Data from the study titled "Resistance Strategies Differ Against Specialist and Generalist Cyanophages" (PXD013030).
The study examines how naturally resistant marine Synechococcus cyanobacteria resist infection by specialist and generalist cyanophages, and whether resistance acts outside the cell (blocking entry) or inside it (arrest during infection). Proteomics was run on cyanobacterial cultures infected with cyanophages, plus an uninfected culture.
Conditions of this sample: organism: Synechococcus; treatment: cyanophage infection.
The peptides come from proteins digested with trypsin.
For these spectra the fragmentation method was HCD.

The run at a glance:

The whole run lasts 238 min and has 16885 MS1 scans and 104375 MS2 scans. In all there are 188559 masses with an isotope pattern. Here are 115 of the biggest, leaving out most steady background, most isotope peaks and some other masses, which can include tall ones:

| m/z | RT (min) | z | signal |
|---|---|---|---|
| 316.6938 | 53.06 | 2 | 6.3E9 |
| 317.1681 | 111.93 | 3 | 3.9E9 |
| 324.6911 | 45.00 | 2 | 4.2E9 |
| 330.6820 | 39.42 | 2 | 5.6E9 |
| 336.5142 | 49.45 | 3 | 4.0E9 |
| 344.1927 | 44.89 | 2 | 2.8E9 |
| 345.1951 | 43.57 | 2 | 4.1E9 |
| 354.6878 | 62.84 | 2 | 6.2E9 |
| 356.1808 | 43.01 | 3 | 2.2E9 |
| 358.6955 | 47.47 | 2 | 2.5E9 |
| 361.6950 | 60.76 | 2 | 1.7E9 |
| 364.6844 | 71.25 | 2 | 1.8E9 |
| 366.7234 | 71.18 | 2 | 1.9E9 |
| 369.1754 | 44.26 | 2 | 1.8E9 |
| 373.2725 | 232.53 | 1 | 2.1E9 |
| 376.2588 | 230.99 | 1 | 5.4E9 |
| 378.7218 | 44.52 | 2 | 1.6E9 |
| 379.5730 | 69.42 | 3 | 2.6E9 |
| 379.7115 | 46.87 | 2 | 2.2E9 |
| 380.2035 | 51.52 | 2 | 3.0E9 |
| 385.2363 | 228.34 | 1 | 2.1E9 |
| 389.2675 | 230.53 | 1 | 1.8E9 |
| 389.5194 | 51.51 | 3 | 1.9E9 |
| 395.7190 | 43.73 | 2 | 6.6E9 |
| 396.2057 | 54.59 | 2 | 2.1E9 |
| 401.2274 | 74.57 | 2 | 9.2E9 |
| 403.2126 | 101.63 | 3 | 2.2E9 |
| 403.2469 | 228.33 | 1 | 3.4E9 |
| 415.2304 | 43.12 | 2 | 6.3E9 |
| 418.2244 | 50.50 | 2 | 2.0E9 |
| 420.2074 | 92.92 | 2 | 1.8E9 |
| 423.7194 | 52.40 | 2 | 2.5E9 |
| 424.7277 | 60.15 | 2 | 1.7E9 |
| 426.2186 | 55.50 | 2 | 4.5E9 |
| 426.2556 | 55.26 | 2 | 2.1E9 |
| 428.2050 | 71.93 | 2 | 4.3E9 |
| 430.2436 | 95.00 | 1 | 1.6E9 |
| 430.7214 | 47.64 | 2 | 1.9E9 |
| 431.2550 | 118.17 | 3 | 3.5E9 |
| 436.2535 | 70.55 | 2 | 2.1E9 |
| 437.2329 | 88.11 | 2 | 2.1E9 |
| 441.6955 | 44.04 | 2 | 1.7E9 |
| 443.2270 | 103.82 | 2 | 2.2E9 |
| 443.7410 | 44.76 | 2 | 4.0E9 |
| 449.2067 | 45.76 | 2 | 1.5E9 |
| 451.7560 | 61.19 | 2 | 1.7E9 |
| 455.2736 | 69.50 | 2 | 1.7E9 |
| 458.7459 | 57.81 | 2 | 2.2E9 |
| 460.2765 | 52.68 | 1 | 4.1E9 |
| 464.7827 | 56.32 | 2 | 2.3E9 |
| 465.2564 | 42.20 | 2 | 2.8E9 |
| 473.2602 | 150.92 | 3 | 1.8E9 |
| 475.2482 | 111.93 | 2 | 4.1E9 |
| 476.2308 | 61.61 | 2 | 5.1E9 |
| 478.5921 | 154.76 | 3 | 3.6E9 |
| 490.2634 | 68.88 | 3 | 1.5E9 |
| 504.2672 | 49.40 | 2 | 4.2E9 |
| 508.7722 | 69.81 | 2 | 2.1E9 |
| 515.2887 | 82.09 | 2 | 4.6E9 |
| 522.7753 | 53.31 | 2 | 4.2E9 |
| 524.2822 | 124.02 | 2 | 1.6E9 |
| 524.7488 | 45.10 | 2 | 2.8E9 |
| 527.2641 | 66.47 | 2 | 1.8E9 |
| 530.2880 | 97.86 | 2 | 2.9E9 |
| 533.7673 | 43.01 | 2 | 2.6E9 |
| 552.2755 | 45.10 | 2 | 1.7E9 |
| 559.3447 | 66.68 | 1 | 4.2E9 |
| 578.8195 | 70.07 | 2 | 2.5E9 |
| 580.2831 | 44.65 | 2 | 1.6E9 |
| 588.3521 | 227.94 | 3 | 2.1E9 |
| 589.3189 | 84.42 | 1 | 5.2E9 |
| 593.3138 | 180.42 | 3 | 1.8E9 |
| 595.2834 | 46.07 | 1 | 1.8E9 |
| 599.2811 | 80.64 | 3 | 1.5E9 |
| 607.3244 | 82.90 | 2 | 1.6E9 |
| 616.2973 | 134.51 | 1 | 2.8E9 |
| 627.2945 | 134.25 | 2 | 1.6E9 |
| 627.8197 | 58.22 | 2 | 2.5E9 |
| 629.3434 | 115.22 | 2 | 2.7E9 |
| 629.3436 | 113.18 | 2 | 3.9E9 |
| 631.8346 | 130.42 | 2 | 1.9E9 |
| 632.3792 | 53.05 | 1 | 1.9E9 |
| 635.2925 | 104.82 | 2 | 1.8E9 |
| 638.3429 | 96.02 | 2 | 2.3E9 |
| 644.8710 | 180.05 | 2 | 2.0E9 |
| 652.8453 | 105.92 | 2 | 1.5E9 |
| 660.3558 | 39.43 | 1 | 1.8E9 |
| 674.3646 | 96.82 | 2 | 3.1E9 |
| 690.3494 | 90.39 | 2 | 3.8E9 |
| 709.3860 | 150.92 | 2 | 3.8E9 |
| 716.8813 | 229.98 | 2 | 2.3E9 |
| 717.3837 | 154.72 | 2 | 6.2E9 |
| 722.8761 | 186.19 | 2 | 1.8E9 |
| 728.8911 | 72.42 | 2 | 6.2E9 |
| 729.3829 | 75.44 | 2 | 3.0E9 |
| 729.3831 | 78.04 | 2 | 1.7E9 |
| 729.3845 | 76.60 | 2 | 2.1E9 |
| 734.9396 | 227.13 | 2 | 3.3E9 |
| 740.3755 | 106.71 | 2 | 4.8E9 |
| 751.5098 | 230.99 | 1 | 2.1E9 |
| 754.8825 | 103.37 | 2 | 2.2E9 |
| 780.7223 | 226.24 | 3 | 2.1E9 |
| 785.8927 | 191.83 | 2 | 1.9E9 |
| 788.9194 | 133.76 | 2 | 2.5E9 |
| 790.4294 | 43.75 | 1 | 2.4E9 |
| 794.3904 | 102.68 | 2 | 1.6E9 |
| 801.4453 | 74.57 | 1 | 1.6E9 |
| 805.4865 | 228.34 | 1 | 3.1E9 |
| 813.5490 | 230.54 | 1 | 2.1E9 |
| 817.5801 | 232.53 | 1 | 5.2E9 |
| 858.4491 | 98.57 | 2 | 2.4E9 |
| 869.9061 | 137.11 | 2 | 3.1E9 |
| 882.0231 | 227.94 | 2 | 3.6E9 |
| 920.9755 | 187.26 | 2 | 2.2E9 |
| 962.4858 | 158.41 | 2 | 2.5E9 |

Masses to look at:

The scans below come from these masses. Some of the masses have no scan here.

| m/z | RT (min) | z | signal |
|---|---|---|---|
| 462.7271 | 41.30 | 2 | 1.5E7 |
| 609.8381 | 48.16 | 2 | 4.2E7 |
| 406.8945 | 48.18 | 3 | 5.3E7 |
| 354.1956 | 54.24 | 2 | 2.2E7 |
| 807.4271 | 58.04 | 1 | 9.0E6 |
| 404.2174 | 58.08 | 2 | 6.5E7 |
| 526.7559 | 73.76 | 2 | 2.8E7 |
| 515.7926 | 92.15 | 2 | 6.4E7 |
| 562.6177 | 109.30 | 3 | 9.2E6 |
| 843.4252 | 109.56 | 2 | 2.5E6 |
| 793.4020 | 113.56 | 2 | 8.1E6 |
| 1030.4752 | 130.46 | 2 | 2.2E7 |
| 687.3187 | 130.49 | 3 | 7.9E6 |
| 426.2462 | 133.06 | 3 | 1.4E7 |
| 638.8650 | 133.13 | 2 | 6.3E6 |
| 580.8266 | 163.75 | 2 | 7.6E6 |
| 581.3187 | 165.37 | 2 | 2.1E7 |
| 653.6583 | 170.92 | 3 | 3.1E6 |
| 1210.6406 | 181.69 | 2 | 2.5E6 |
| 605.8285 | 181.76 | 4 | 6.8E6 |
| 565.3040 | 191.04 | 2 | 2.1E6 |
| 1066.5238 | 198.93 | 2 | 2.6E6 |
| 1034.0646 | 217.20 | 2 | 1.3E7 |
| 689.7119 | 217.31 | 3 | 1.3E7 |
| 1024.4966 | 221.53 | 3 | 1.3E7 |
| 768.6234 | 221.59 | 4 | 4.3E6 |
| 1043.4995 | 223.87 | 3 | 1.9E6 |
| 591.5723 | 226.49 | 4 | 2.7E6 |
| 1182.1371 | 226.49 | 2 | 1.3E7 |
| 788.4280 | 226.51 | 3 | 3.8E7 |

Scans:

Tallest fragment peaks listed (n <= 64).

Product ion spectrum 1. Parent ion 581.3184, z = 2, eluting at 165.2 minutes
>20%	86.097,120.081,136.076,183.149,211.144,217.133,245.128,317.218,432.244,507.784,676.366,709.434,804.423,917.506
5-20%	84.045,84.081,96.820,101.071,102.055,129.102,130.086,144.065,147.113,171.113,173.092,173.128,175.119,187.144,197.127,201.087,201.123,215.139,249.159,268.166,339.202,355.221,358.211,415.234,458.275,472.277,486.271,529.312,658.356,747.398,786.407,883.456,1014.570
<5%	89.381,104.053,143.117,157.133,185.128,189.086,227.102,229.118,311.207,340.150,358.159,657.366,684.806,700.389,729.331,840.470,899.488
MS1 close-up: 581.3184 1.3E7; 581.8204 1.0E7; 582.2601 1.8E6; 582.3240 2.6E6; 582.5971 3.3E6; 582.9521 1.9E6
Leading candidate: FPIGAPFN[Deamidated]GLK, 95%
Fragment ions:
* 84.081 = K-17 immonium
* 86.097 = L/I immonium
* 120.081 = F immonium
* 129.102 = y1-18
* 130.086 = y1-17
* 143.117 = int. IG-28
* 147.113 = y1
* 171.113 = int. IG
* 183.149 = int. PI-28
* 211.144 = int. PI
* 217.133 = a2
* 245.128 = b2
* 268.166 = int. PIG
* 317.218 = y3
* 339.202 = int. PIGA
* 358.211 = b3
* 415.234 = b4
* 432.244 = y4
* 458.275 = a5
* 486.271 = b5
* 507.784 = y10^2+
* 676.366 = y6
* 747.398 = y7
* 804.423 = y8
* 917.506 = y9
* 1014.570 = y10

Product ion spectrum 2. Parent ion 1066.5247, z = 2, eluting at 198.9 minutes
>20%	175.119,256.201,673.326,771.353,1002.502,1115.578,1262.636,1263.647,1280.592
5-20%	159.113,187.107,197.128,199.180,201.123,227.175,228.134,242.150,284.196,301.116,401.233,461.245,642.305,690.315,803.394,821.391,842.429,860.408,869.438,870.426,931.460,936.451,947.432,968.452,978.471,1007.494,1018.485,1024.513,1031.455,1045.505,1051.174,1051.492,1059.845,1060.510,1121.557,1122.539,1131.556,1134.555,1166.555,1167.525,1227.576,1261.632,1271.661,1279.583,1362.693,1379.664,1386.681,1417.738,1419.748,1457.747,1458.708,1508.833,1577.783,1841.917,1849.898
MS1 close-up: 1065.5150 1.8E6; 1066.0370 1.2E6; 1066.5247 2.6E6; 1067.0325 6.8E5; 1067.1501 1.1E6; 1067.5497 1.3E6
Leading candidate: MVSVEQAN[Deamidated]GVLAQIQDAGSGR picked at isotope +1, 90%
Fragment ions:
* 175.119 = y1
* 690.315 = y7
* 803.394 = y8
* 931.460 = y9
* 1002.502 = y10
* 1115.578 = y11
* 1271.661 = y13
* 1386.681 = y14
* 1457.747 = y15

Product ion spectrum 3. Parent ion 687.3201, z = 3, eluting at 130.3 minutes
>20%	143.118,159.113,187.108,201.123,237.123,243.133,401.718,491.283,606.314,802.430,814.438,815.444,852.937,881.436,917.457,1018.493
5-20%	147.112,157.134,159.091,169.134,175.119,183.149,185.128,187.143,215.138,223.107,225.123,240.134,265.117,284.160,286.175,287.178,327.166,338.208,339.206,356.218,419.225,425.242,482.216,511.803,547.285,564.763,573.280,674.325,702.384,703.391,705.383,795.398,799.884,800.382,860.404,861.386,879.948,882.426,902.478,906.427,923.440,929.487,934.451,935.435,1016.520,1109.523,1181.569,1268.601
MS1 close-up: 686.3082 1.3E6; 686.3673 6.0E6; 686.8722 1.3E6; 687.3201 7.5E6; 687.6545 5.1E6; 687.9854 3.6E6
Leading candidate: SVSAADNFSYTDPVDGSVTK, 99%
Fragment ions:
* 147.112 = y1
* 159.113 = a2
* 187.108 = b2
* 327.166 = b4-18
* 401.718 = y8^2+
* 491.283 = y5
* 606.314 = y6
* 705.383 = y7
* 802.430 = y8
* 917.457 = y9
* 1181.569 = y11
* 1268.601 = y12

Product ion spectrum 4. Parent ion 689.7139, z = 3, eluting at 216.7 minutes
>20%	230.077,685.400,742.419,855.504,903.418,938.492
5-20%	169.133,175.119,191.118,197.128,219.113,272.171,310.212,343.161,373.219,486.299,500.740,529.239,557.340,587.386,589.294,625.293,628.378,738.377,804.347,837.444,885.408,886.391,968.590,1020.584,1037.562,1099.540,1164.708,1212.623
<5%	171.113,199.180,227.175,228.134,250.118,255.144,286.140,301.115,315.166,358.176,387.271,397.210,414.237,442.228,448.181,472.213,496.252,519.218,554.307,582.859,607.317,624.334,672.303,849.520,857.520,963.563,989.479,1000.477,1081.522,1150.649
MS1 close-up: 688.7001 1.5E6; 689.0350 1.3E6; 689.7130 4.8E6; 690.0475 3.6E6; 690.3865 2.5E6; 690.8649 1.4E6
Leading candidate: AFNDAGIDVPVILGGAALTPR, 99%
Fragment ions:
* 169.133 = int. VP-28
* 171.113 = int. GI
* 175.119 = y1
* 191.118 = a2
* 197.128 = int. VP
* 199.180 = int. IL-28
* 219.113 = b2
* 227.175 = int. IL
* 228.134 = int. LGG
* 230.077 = int. ND
* 255.144 = y2-17
* 272.171 = y2
* 286.140 = int. GID
* 301.115 = int. NDA
* 310.212 = int. PVI
* 373.219 = y3
* 448.181 = b4
* 486.299 = y4
* 519.218 = b5
* 557.340 = y5
* 582.859 = y12^2+
* 628.378 = y6
* 672.303 = b7-17
* 685.400 = y7
* 742.419 = y8
* 804.347 = b8
* 855.504 = y9
* 885.408 = b9-18
* 886.391 = b9-17
* 903.418 = b9
* 968.590 = y10
* 1000.477 = b10
* 1081.522 = b11-18
* 1099.540 = b11
* 1164.708 = y12
* 1212.623 = b12

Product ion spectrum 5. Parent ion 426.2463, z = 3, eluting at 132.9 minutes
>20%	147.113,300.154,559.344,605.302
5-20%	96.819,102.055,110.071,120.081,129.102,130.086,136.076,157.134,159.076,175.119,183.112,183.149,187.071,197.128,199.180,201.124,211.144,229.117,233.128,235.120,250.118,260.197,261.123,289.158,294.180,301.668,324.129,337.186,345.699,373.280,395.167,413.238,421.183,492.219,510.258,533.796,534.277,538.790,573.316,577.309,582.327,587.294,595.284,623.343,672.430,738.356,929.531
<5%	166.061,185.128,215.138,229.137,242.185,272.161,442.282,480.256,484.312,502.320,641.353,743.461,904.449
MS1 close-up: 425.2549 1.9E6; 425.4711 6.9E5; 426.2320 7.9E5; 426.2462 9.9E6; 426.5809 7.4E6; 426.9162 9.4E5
Leading candidate: LPHGEAIGELLK, 99%
Fragment ions:
* 102.055 = E immonium
* 110.071 = H immonium
* 129.102 = y1-18
* 130.086 = y1-17
* 147.113 = y1
* 157.134 = int. AI-28
* 159.076 = int. GE-28
* 183.149 = a2
* 185.128 = int. AI
* 187.071 = int. GE
* 211.144 = b2
* 235.120 = int. PH
* 242.185 = y2-18
* 260.197 = y2
* 300.154 = int. IGE
* 324.129 = int. HGE
* 373.280 = y3
* 395.167 = int. HGEA
* 413.238 = int. IGEL
* 421.183 = int. PHGE
* 484.312 = y4-18
* 492.219 = int. PHGEA
* 502.320 = y4
* 533.796 = y10^2+
* 559.344 = y5
* 573.316 = y11-18^2+
* 577.309 = a6
* 582.327 = y11^2+
* 587.294 = b6-18
* 605.302 = b6
* 672.430 = y6
* 743.461 = y7
* 904.449 = b9
* 929.531 = y9

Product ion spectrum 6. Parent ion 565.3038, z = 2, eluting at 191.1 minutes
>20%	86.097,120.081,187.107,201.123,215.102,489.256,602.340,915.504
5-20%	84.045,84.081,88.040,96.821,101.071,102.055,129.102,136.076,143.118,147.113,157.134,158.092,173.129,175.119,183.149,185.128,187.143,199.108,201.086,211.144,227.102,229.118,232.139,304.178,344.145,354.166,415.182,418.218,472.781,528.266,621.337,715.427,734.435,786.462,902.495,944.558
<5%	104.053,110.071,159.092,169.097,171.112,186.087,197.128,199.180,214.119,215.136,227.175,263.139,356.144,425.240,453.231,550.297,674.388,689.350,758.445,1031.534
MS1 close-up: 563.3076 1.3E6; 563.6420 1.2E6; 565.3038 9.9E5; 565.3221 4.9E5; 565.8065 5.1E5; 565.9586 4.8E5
Leading candidate: DVEALLAWGR, 99%
Fragment ions:
* 84.045 = E-18 immonium
* 86.097 = L/I immonium
* 88.040 = a1
* 102.055 = E immonium
* 157.134 = int. AL-28
* 158.092 = y1-17
* 159.092 = W immonium
* 175.119 = y1
* 185.128 = int. AL
* 187.107 = a2
* 199.180 = int. LL-28
* 201.086 = int. EA
* 201.123 = int. VE-28
* 215.102 = b2
* 227.175 = int. LL
* 229.118 = int. VE
* 232.139 = y2
* 344.145 = b3
* 415.182 = b4
* 418.218 = y3
* 489.256 = y4
* 528.266 = b5
* 602.340 = y5
* 715.427 = y6
* 786.462 = y7
* 915.504 = y8

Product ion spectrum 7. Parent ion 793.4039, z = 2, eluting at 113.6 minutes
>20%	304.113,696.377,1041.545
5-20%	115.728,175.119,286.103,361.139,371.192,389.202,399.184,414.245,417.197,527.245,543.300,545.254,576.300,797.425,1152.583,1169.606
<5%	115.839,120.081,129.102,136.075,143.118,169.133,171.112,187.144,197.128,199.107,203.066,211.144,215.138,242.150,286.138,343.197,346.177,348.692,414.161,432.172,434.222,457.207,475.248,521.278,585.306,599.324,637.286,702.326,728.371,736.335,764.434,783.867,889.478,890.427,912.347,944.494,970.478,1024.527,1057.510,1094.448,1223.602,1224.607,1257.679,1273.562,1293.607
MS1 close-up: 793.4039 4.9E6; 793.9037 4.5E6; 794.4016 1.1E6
Leading candidate: SDTIQPFTPGGAPAAR, 99%
Fragment ions:
* 120.081 = F immonium
* 171.112 = int. TP-28
* 175.119 = y1
* 187.144 = int. TI-28
* 197.128 = int. TI-18
* 199.107 = int. TP
* 203.066 = b2
* 215.138 = int. TI
* 242.150 = int. IQ
* 286.103 = b3-18
* 304.113 = b3
* 343.197 = int. TIQ
* 346.177 = int. PFT
* 348.692 = y8^2+
* 389.202 = a4
* 399.184 = b4-18
* 414.245 = y4
* 417.197 = b4
* 521.278 = y11^2+
* 527.245 = b5-18
* 545.254 = b5
* 576.300 = y12-18^2+
* 585.306 = y12^2+
* 599.324 = y7
* 696.377 = y8
* 797.425 = y9
* 890.427 = b8
* 944.494 = y10
* 1024.527 = y11-17
* 1041.545 = y11
* 1152.583 = y12-17
* 1169.606 = y12

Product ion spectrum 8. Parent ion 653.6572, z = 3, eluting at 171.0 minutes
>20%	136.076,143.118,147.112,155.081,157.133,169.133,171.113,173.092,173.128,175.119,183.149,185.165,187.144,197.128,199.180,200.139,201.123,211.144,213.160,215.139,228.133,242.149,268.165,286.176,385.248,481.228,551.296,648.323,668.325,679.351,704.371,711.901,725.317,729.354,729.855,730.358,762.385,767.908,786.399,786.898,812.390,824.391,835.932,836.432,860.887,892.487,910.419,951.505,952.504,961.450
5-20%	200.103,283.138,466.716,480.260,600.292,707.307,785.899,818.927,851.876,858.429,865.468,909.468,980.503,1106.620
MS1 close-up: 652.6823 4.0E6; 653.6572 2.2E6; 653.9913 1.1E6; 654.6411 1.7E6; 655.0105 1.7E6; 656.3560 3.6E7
Leading candidate: unidentified

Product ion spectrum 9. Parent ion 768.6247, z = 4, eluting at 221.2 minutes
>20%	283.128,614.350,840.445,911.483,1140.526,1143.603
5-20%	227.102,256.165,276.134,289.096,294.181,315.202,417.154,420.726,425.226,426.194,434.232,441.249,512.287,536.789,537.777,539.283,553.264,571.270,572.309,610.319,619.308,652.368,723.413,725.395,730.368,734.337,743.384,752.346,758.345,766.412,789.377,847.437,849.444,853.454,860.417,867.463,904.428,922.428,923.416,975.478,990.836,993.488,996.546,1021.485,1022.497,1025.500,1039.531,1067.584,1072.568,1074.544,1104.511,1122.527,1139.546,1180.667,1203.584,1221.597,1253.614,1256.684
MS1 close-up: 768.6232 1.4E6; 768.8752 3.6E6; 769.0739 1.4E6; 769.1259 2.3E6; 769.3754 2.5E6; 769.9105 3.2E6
Leading candidate: SITGTEYLGAEVFQTFC[Carbamidomethyl]QQAPEPTTPAK, 90%
Fragment ions:
* 227.102 = int. PE
* 276.134 = int. FQ
* 289.096 = int. C[Carbamidomethyl]Q
* 315.202 = y3
* 417.154 = int. C[Carbamidomethyl]QQ
* 420.726 = y8^2+
* 571.270 = b6-18
* 614.350 = y6
* 734.337 = b7-18
* 752.346 = b7
* 840.445 = y8
* 911.483 = y9
* 975.478 = y17^2+
* 993.488 = b10
* 1039.531 = y10
* 1104.511 = b11-18
* 1122.527 = b11
* 1203.584 = b12-18
* 1221.597 = b12

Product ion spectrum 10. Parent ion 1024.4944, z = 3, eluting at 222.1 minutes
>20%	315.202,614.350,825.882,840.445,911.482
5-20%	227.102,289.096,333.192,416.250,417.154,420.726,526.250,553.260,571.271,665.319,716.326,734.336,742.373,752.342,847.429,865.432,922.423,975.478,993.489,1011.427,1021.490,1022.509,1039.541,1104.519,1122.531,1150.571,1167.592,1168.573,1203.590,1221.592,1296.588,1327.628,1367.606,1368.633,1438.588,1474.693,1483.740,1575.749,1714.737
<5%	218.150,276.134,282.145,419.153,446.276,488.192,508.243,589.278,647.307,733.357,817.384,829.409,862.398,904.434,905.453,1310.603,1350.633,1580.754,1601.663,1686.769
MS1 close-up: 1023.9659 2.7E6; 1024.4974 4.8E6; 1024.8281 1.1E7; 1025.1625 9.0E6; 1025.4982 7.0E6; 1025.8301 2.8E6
The same neutral mass as scan 9, in a different charge state. The peaks in common include scan 9's b12, y3, y6, y8, y8^2+, y9, y10 and y17^2+.
Leading candidate: SITGTEYLGAEVFQTFC[Carbamidomethyl]QQAPEPTTPAK, 99%
Fragment ions:
* 218.150 = y2
* 227.102 = int. PE
* 276.134 = int. FQ
* 289.096 = int. C[Carbamidomethyl]Q
* 315.202 = y3
* 416.250 = y4
* 417.154 = int. C[Carbamidomethyl]QQ
* 420.726 = y8^2+
* 488.192 = int. C[Carbamidomethyl]QQA
* 526.250 = int. PEPTT
* 571.271 = b6-18
* 589.278 = b6
* 614.350 = y6
* 734.336 = b7-18
* 752.342 = b7
* 840.445 = y8
* 865.432 = b8
* 904.434 = b9-18
* 911.482 = y9
* 975.478 = y17^2+
* 993.489 = b10
* 1022.509 = y10-17
* 1039.541 = y10
* 1104.519 = b11-18
* 1122.531 = b11
* 1150.571 = y11-17
* 1167.592 = y11
* 1203.590 = b12-18
* 1221.592 = b12
* 1310.603 = y12-17
* 1327.628 = y12
* 1474.693 = y13
* 1575.749 = y14
* 1580.754 = b15-17
* 1686.769 = y15-17

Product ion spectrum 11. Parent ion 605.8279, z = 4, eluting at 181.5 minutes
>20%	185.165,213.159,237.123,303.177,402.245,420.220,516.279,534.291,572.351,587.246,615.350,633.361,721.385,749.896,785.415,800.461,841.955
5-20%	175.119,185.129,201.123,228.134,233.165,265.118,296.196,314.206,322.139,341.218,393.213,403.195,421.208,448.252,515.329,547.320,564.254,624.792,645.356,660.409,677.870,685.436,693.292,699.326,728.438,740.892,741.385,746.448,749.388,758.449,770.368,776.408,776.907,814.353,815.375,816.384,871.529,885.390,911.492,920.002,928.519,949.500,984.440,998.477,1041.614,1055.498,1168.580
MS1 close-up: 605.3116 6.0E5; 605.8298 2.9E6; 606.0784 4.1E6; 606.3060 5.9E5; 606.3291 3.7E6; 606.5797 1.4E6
Leading candidate: unidentified

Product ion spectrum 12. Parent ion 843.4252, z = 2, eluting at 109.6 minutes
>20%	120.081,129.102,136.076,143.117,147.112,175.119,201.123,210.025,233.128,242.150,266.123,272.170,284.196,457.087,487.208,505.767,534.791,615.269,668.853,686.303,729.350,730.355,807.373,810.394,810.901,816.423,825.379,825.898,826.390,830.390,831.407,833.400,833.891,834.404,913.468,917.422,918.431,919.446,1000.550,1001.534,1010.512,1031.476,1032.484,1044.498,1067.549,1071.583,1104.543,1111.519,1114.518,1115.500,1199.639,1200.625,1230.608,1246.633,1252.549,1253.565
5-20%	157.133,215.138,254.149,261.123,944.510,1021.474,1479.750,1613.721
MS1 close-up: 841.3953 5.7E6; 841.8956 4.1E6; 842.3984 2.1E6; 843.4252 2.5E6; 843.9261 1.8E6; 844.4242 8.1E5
Leading candidate: WYHQAGTPELTVQR, 90%
Fragment ions:
* 136.076 = Y immonium
* 175.119 = y1
* 487.208 = b3
* 615.269 = b4
* 668.853 = y12^2+
* 686.303 = b5
* 1000.550 = y9
* 1071.583 = y10
* 1199.639 = y11

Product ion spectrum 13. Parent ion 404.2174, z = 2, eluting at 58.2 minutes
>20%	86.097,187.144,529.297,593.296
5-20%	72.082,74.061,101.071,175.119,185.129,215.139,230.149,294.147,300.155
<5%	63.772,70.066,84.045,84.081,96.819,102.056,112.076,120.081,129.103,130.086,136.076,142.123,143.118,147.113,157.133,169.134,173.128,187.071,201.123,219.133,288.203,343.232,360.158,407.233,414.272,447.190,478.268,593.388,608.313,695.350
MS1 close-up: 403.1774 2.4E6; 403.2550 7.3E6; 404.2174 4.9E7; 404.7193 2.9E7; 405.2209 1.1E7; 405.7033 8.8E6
Leading candidate: TIDALM[Oxidation]K, 99%
Fragment ions:
* 74.061 = a1
* 84.081 = K-17 immonium
* 86.097 = L/I immonium
* 129.103 = y1-18
* 130.086 = y1-17
* 147.113 = y1
* 157.133 = int. AL-28
* 185.129 = int. AL
* 187.071 = int. DA
* 187.144 = a2
* 215.139 = b2
* 230.149 = y2-64
* 294.147 = y2
* 300.155 = int. IDA
* 343.232 = y3-64
* 407.233 = y3
* 414.272 = y4-64
* 447.190 = int. DALM[Oxidation]
* 478.268 = y4
* 529.297 = y5-64
* 593.296 = y5

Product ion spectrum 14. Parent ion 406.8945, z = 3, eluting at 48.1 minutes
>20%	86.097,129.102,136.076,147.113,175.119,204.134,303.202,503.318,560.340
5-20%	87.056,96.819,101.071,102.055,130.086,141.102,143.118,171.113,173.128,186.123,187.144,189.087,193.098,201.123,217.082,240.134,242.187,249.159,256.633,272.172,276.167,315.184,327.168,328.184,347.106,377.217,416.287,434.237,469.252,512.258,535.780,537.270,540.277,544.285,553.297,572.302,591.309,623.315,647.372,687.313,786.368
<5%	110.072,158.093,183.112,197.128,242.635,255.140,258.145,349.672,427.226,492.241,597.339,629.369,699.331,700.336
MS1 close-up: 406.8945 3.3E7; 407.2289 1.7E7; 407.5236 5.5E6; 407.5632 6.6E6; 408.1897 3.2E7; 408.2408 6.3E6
Leading candidate: LKSENSGSLVGK, 99%
Fragment ions:
* 86.097 = L/I immonium
* 87.056 = N immonium
* 102.055 = E immonium
* 129.102 = y1-18
* 130.086 = y1-17
* 147.113 = y1
* 173.128 = int. SL-28
* 183.112 = int. SL-18
* 186.123 = y2-18
* 189.087 = int. SE-28
* 201.123 = int. SL
* 204.134 = y2
* 217.082 = int. SE
* 240.134 = int. GSL-18
* 242.187 = b2
* 258.145 = int. GSL
* 303.202 = y3
* 315.184 = y7-18^2+
* 416.287 = y4
* 503.318 = y5
* 544.285 = y11-18^2+
* 553.297 = y11^2+
* 560.340 = y6
* 572.302 = b5
* 647.372 = y7
* 699.331 = b7-17
* 786.368 = b8-17

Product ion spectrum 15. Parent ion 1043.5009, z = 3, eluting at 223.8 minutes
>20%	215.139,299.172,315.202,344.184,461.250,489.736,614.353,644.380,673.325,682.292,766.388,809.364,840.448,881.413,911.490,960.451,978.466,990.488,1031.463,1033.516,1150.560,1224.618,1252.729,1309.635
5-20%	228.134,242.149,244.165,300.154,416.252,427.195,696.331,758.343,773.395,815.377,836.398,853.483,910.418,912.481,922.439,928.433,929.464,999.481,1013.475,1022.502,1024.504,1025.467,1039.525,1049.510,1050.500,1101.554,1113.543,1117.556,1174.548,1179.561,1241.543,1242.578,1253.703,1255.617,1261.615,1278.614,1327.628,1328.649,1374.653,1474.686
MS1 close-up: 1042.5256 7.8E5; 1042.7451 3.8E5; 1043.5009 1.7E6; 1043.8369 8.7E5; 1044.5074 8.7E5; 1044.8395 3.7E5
Leading candidate: [Carbamidomethyl]-SITGTEYLGAEVFQTFC[Carbamidomethyl]QQAPEPTTPAK, 25%; SITGTE[Carbamidomethyl]YLGAEVFQTFC[Carbamidomethyl]QQAPEPTTPAK, 5%
The fragments leave the site open.
Fragment ions, assuming the first:
* 242.149 = int. LGA
* 300.154 = int. AEV
* 315.202 = y3
* 416.252 = y4
* 614.353 = y6
* 809.364 = b7
* 840.448 = y8
* 911.490 = y9
* 922.439 = b8
* 1022.502 = y10-17
* 1031.463 = y18-17^2+
* 1039.525 = y10
* 1050.500 = b10
* 1150.560 = y11-17
* 1179.561 = b11
* 1278.614 = b12
* 1309.635 = y12-18
* 1327.628 = y12
* 1474.686 = y13

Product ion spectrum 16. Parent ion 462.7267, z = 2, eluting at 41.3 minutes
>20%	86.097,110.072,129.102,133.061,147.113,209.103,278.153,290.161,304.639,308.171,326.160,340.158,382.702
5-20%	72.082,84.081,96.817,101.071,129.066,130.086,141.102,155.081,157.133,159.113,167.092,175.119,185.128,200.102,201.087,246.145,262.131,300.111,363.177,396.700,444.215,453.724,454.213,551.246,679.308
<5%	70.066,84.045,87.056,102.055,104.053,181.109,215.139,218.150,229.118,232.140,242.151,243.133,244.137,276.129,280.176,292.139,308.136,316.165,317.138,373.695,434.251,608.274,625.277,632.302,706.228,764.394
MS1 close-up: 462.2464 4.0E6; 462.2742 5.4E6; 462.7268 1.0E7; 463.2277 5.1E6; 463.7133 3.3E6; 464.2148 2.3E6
Leading candidate: C[Carbamidomethyl]RPHGAIN, 50%
Fragment ions:
* 70.066 = P immonium
* 86.097 = L/I immonium
* 87.056 = N immonium
* 110.072 = H immonium
* 133.061 = y1
* 229.118 = y2-17
* 242.151 = int. GAI
* 246.145 = y2
* 276.129 = b4^2+
* 292.139 = int. PHG
* 300.111 = b2-17
* 304.639 = b5^2+
* 317.138 = b2
* 340.158 = b6^2+
* 363.177 = int. PHGA
* 396.700 = b7^2+
* 453.724 = p-18^2+
* 454.213 = p-17^2+
* 551.246 = b4
* 608.274 = b5
* 679.308 = b6

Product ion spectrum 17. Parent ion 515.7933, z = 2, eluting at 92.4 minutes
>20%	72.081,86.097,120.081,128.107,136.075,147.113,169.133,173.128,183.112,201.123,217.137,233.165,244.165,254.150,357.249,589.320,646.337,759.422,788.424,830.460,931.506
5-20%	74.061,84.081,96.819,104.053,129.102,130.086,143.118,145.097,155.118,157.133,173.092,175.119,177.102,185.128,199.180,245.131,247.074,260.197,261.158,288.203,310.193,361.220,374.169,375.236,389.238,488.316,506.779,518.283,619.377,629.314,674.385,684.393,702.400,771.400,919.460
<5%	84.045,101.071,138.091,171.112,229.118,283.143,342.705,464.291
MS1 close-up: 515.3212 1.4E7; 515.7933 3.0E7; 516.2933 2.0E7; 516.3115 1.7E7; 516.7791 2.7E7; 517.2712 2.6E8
Leading candidate: VTALQEELK, 99%
Fragment ions:
* 72.081 = V immonium
* 74.061 = T immonium
* 84.045 = E-18 immonium
* 84.081 = K-17 immonium
* 86.097 = L/I immonium
* 101.071 = Q immonium
* 129.102 = y1-18
* 130.086 = y1-17
* 145.097 = int. TA-28
* 147.113 = y1
* 157.133 = int. AL-28
* 173.092 = int. TA
* 173.128 = a2
* 183.112 = b2-18
* 185.128 = int. AL
* 201.123 = b2
* 244.165 = a3
* 254.150 = b3-18
* 260.197 = y2
* 389.238 = y3
* 518.283 = y4
* 629.314 = y5-17
* 646.337 = y5
* 759.422 = y6
* 830.460 = y7
* 931.506 = y8
Likely interfering peptide: LMNGEITVR (2+), giving y1 175.119, b2 245.131, y3 375.236, y4 488.316, y6 674.385, y7 788.424, y8 919.460

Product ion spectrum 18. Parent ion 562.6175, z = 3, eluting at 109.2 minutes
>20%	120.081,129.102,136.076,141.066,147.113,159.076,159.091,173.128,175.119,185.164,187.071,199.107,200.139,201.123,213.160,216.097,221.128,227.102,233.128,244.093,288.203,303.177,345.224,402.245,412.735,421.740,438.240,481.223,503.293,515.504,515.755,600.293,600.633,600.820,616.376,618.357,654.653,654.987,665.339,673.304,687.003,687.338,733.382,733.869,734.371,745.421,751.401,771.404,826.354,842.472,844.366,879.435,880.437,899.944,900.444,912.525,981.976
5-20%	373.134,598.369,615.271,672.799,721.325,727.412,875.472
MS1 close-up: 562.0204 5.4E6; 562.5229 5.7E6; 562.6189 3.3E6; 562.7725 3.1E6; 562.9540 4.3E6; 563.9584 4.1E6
Leading candidate: WYHQAGTPELTVQR, 99%
Fragment ions:
* 136.076 = Y immonium
* 159.091 = W immonium
* 175.119 = y1
* 303.177 = y2
* 402.245 = y3
* 412.735 = y7-18^2+
* 421.740 = y7^2+
* 503.293 = y4
* 598.369 = y5-18
* 615.271 = b4
* 616.376 = y5
* 727.412 = y6-18
* 745.421 = y6
* 826.354 = b7-18
* 842.472 = y7
* 844.366 = b7

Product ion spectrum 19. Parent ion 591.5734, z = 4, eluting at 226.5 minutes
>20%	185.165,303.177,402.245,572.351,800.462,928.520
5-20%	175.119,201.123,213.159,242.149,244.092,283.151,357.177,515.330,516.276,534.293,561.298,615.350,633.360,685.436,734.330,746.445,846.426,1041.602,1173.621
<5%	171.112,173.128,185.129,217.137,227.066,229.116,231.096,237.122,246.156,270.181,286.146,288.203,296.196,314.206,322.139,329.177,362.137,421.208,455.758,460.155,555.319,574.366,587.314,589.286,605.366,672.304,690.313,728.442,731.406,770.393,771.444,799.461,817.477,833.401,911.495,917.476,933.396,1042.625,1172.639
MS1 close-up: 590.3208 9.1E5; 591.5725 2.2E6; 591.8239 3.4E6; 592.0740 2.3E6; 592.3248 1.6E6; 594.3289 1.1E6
Leading candidate: LVTYGVLAGSTEMIQDIGLVGAR, 99%
Fragment ions:
* 171.112 = int. IG
* 173.128 = int. VT-28
* 175.119 = y1
* 185.129 = int. LA
* 185.165 = a2
* 201.123 = int. VT
* 213.159 = b2
* 229.116 = int. DI
* 231.096 = int. TE
* 242.149 = int. IQ
* 244.092 = int. QD
* 246.156 = y2
* 270.181 = int. GVL
* 296.196 = b3-18
* 303.177 = y3
* 314.206 = b3
* 322.139 = int. TYG
* 357.177 = int. IQD
* 362.137 = int. TEM
* 402.245 = y4
* 421.208 = int. VTYG
* 455.758 = y9-18^2+
* 515.330 = y5
* 516.276 = b5-18
* 534.293 = b5
* 555.319 = y6-17
* 572.351 = y6
* 587.314 = p-17^4+
* 605.366 = a6
* 615.350 = b6-18
* 633.360 = b6
* 685.436 = y7
* 746.445 = b7
* 800.462 = y8
* 817.477 = b8
* 911.495 = y9-17
* 928.520 = y9
* 1041.602 = y10
* 1172.639 = y11
* 1173.621 = b12-18

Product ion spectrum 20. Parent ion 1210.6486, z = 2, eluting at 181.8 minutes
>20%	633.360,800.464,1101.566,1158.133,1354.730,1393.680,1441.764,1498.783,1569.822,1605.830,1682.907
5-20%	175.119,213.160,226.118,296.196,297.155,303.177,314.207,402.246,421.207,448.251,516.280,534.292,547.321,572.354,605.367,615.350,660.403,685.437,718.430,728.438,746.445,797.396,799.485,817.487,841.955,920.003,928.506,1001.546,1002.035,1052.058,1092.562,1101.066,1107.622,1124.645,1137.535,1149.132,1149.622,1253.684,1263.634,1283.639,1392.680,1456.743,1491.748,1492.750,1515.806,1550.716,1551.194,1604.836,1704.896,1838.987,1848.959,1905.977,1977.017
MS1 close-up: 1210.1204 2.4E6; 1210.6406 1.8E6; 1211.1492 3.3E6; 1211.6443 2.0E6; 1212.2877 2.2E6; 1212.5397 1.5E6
Compared with scan 19, this peptide measures about 57.02 Da heavier. Shared peaks include scan 19's b7, b8, y1, y3, y4, y6, y7 and y8.
Leading candidate: LVTYGVLAGSTEM[Carbamidomethyl]IQDIGLVGAR, 60%; LVTYGVLAGSTE[Carbamidomethyl]MIQDIGLVGAR, 10%
The fragments leave the site open.
Fragment ions, assuming the first:
* 175.119 = y1
* 213.160 = b2
* 296.196 = b3-18
* 303.177 = y3
* 314.207 = b3
* 402.246 = y4
* 421.207 = int. VTYG
* 516.280 = b5-18
* 534.292 = b5
* 572.354 = y6
* 605.367 = a6
* 615.350 = b6-18
* 633.360 = b6
* 685.437 = y7
* 728.438 = b7-18
* 746.445 = b7
* 800.464 = y8
* 817.487 = b8
* 1848.959 = b17
* 1905.977 = b18

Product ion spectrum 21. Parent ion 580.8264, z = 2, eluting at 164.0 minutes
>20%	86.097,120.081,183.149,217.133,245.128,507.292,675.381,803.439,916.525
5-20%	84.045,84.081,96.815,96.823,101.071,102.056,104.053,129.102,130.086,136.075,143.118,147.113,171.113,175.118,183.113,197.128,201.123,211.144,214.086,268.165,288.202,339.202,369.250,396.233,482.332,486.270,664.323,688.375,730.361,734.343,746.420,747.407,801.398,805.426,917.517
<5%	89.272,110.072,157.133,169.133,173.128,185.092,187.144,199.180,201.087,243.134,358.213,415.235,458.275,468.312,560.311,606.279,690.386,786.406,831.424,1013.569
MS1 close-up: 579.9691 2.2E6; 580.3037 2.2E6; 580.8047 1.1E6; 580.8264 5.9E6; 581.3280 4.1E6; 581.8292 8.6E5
Against scan 1, the neutral mass is about 0.98 Da lighter. Shared peaks include scan 1's b2, b3, b4, b5 and y1. Moved by the same mass: that scan's y6 to 675.381, y7 to 746.420, y8 to 803.439, y9 to 916.525, y10 to 1013.569.
Leading candidate: FPIGAPFNGLK, 98%
Fragment ions:
* 84.081 = K-17 immonium
* 86.097 = L/I immonium
* 120.081 = F immonium
* 129.102 = y1-18
* 130.086 = y1-17
* 143.118 = int. IG-28
* 147.113 = y1
* 171.113 = int. IG
* 183.149 = int. PI-28
* 211.144 = int. PI
* 217.133 = a2
* 245.128 = b2
* 268.165 = int. PIG
* 339.202 = int. PIGA
* 358.213 = b3
* 415.235 = b4
* 458.275 = a5
* 486.270 = b5
* 507.292 = y10^2+
* 675.381 = y6
* 746.420 = y7
* 786.406 = y8-17
* 803.439 = y8
* 916.525 = y9
* 1013.569 = y10

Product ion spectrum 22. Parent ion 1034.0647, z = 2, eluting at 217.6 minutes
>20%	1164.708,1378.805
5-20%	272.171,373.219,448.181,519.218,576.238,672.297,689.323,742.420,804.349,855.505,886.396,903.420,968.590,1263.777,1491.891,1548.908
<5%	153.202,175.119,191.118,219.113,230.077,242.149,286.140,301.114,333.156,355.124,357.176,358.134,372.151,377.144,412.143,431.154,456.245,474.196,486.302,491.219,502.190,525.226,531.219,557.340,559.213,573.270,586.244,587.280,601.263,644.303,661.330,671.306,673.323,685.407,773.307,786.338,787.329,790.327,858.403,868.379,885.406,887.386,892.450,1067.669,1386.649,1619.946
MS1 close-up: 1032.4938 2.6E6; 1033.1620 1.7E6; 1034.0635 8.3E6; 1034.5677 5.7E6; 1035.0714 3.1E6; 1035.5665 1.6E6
The same neutral mass as scan 4, in a different charge state. Recurring here: that scan's y2, y3, y4, y5, y8, y9, y10 and y12.
Leading candidate: AFNDAGIDVPVILGGAALTPR, 99%
Fragment ions:
* 175.119 = y1
* 191.118 = a2
* 219.113 = b2
* 230.077 = int. ND
* 242.149 = int. AGI
* 272.171 = y2
* 286.140 = int. GID
* 301.114 = int. NDA
* 333.156 = b3
* 357.176 = int. DAGI
* 358.134 = int. NDAG
* 373.219 = y3
* 377.144 = int. FND
* 431.154 = b4-17
* 448.181 = b4
* 486.302 = y4
* 502.190 = b5-17
* 519.218 = b5
* 557.340 = y5
* 559.213 = b6-17
* 576.238 = b6
* 661.330 = a7
* 672.297 = b7-17
* 689.323 = b7
* 742.420 = y8
* 786.338 = b8-18
* 787.329 = b8-17
* 804.349 = b8
* 855.505 = y9
* 885.406 = b9-18
* 886.396 = b9-17
* 903.420 = b9
* 968.590 = y10
* 1164.708 = y12
* 1263.777 = y13
* 1378.805 = y14
* 1491.891 = y15
* 1548.908 = y16
* 1619.946 = y17

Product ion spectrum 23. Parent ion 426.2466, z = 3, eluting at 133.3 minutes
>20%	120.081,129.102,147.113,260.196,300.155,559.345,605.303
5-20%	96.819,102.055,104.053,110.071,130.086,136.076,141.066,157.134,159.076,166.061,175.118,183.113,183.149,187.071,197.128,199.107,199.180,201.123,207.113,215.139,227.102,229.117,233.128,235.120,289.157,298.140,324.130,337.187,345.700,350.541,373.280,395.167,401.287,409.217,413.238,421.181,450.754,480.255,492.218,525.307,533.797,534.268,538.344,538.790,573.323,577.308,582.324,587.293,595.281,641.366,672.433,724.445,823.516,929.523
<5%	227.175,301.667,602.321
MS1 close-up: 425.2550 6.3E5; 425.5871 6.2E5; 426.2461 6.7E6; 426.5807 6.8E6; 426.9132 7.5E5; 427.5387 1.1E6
Same precursor as scan 5 and at about the same time. Recurring here: that scan's y1, y2, y3, y5, y6, y9, y10^2+ and y11^2+.
Leading candidate: LPHGEAIGELLK, 99%
Fragment ions:
* 102.055 = E immonium
* 110.071 = H immonium
* 129.102 = y1-18
* 130.086 = y1-17
* 147.113 = y1
* 183.149 = a2
* 260.196 = y2
* 300.155 = int. IGE
* 324.130 = int. HGE
* 373.280 = y3
* 395.167 = int. HGEA
* 413.238 = int. IGEL
* 421.181 = int. PHGE
* 492.218 = int. PHGEA
* 533.797 = y10^2+
* 534.268 = b5
* 559.345 = y5
* 573.323 = y11-18^2+
* 577.308 = a6
* 582.324 = y11^2+
* 587.293 = b6-18
* 605.303 = b6
* 672.433 = y6
* 929.523 = y9
Likely interfering peptide: LDPEVSVHLLR (3+), giving y1 175.118, b2 229.117, y3 401.287, y4 538.344, y6 724.445, y7 823.516

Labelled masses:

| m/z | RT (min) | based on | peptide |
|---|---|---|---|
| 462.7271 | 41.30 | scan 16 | C[Carbamidomethyl]RPHGAIN (uncertain) |
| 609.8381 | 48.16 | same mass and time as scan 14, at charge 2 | LKSENSGSLVGK |
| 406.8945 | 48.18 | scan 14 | LKSENSGSLVGK |
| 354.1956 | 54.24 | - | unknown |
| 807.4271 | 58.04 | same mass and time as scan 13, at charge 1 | TIDALM[Oxidation]K |
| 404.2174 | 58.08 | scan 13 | TIDALM[Oxidation]K |
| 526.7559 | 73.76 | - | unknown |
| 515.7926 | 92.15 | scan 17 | VTALQEELK |
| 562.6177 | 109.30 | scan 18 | WYHQAGTPELTVQR |
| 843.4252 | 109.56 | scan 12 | WYHQAGTPELTVQR |
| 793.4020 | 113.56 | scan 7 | SDTIQPFTPGGAPAAR |
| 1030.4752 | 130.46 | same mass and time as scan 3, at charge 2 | SVSAADNFSYTDPVDGSVTK |
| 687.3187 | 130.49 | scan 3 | SVSAADNFSYTDPVDGSVTK |
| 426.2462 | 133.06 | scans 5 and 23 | LPHGEAIGELLK |
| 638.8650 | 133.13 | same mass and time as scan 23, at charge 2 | LPHGEAIGELLK |
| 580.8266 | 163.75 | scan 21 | FPIGAPFNGLK |
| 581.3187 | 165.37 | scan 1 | FPIGAPFN[Deamidated]GLK |
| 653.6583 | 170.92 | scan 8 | unknown |
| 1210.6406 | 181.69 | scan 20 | LVTYGVLAGSTEM[Carbamidomethyl]IQDIGLVGAR (uncertain) |
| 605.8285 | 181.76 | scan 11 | unknown |
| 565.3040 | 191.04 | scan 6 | DVEALLAWGR |
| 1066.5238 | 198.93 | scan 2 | MVSVEQAN[Deamidated]GVLAQIQDAGSGR picked at isotope +1 |
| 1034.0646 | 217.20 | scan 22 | AFNDAGIDVPVILGGAALTPR |
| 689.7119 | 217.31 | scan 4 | AFNDAGIDVPVILGGAALTPR |
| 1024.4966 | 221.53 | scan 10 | SITGTEYLGAEVFQTFC[Carbamidomethyl]QQAPEPTTPAK |
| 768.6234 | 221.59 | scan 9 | SITGTEYLGAEVFQTFC[Carbamidomethyl]QQAPEPTTPAK |
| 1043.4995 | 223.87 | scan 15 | [Carbamidomethyl]-SITGTEYLGAEVFQTFC[Carbamidomethyl]QQAPEPTTPAK (only a guess) |
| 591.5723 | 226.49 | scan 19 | LVTYGVLAGSTEMIQDIGLVGAR |
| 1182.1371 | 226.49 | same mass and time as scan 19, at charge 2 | LVTYGVLAGSTEMIQDIGLVGAR |
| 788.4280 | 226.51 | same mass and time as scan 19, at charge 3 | LVTYGVLAGSTEMIQDIGLVGAR |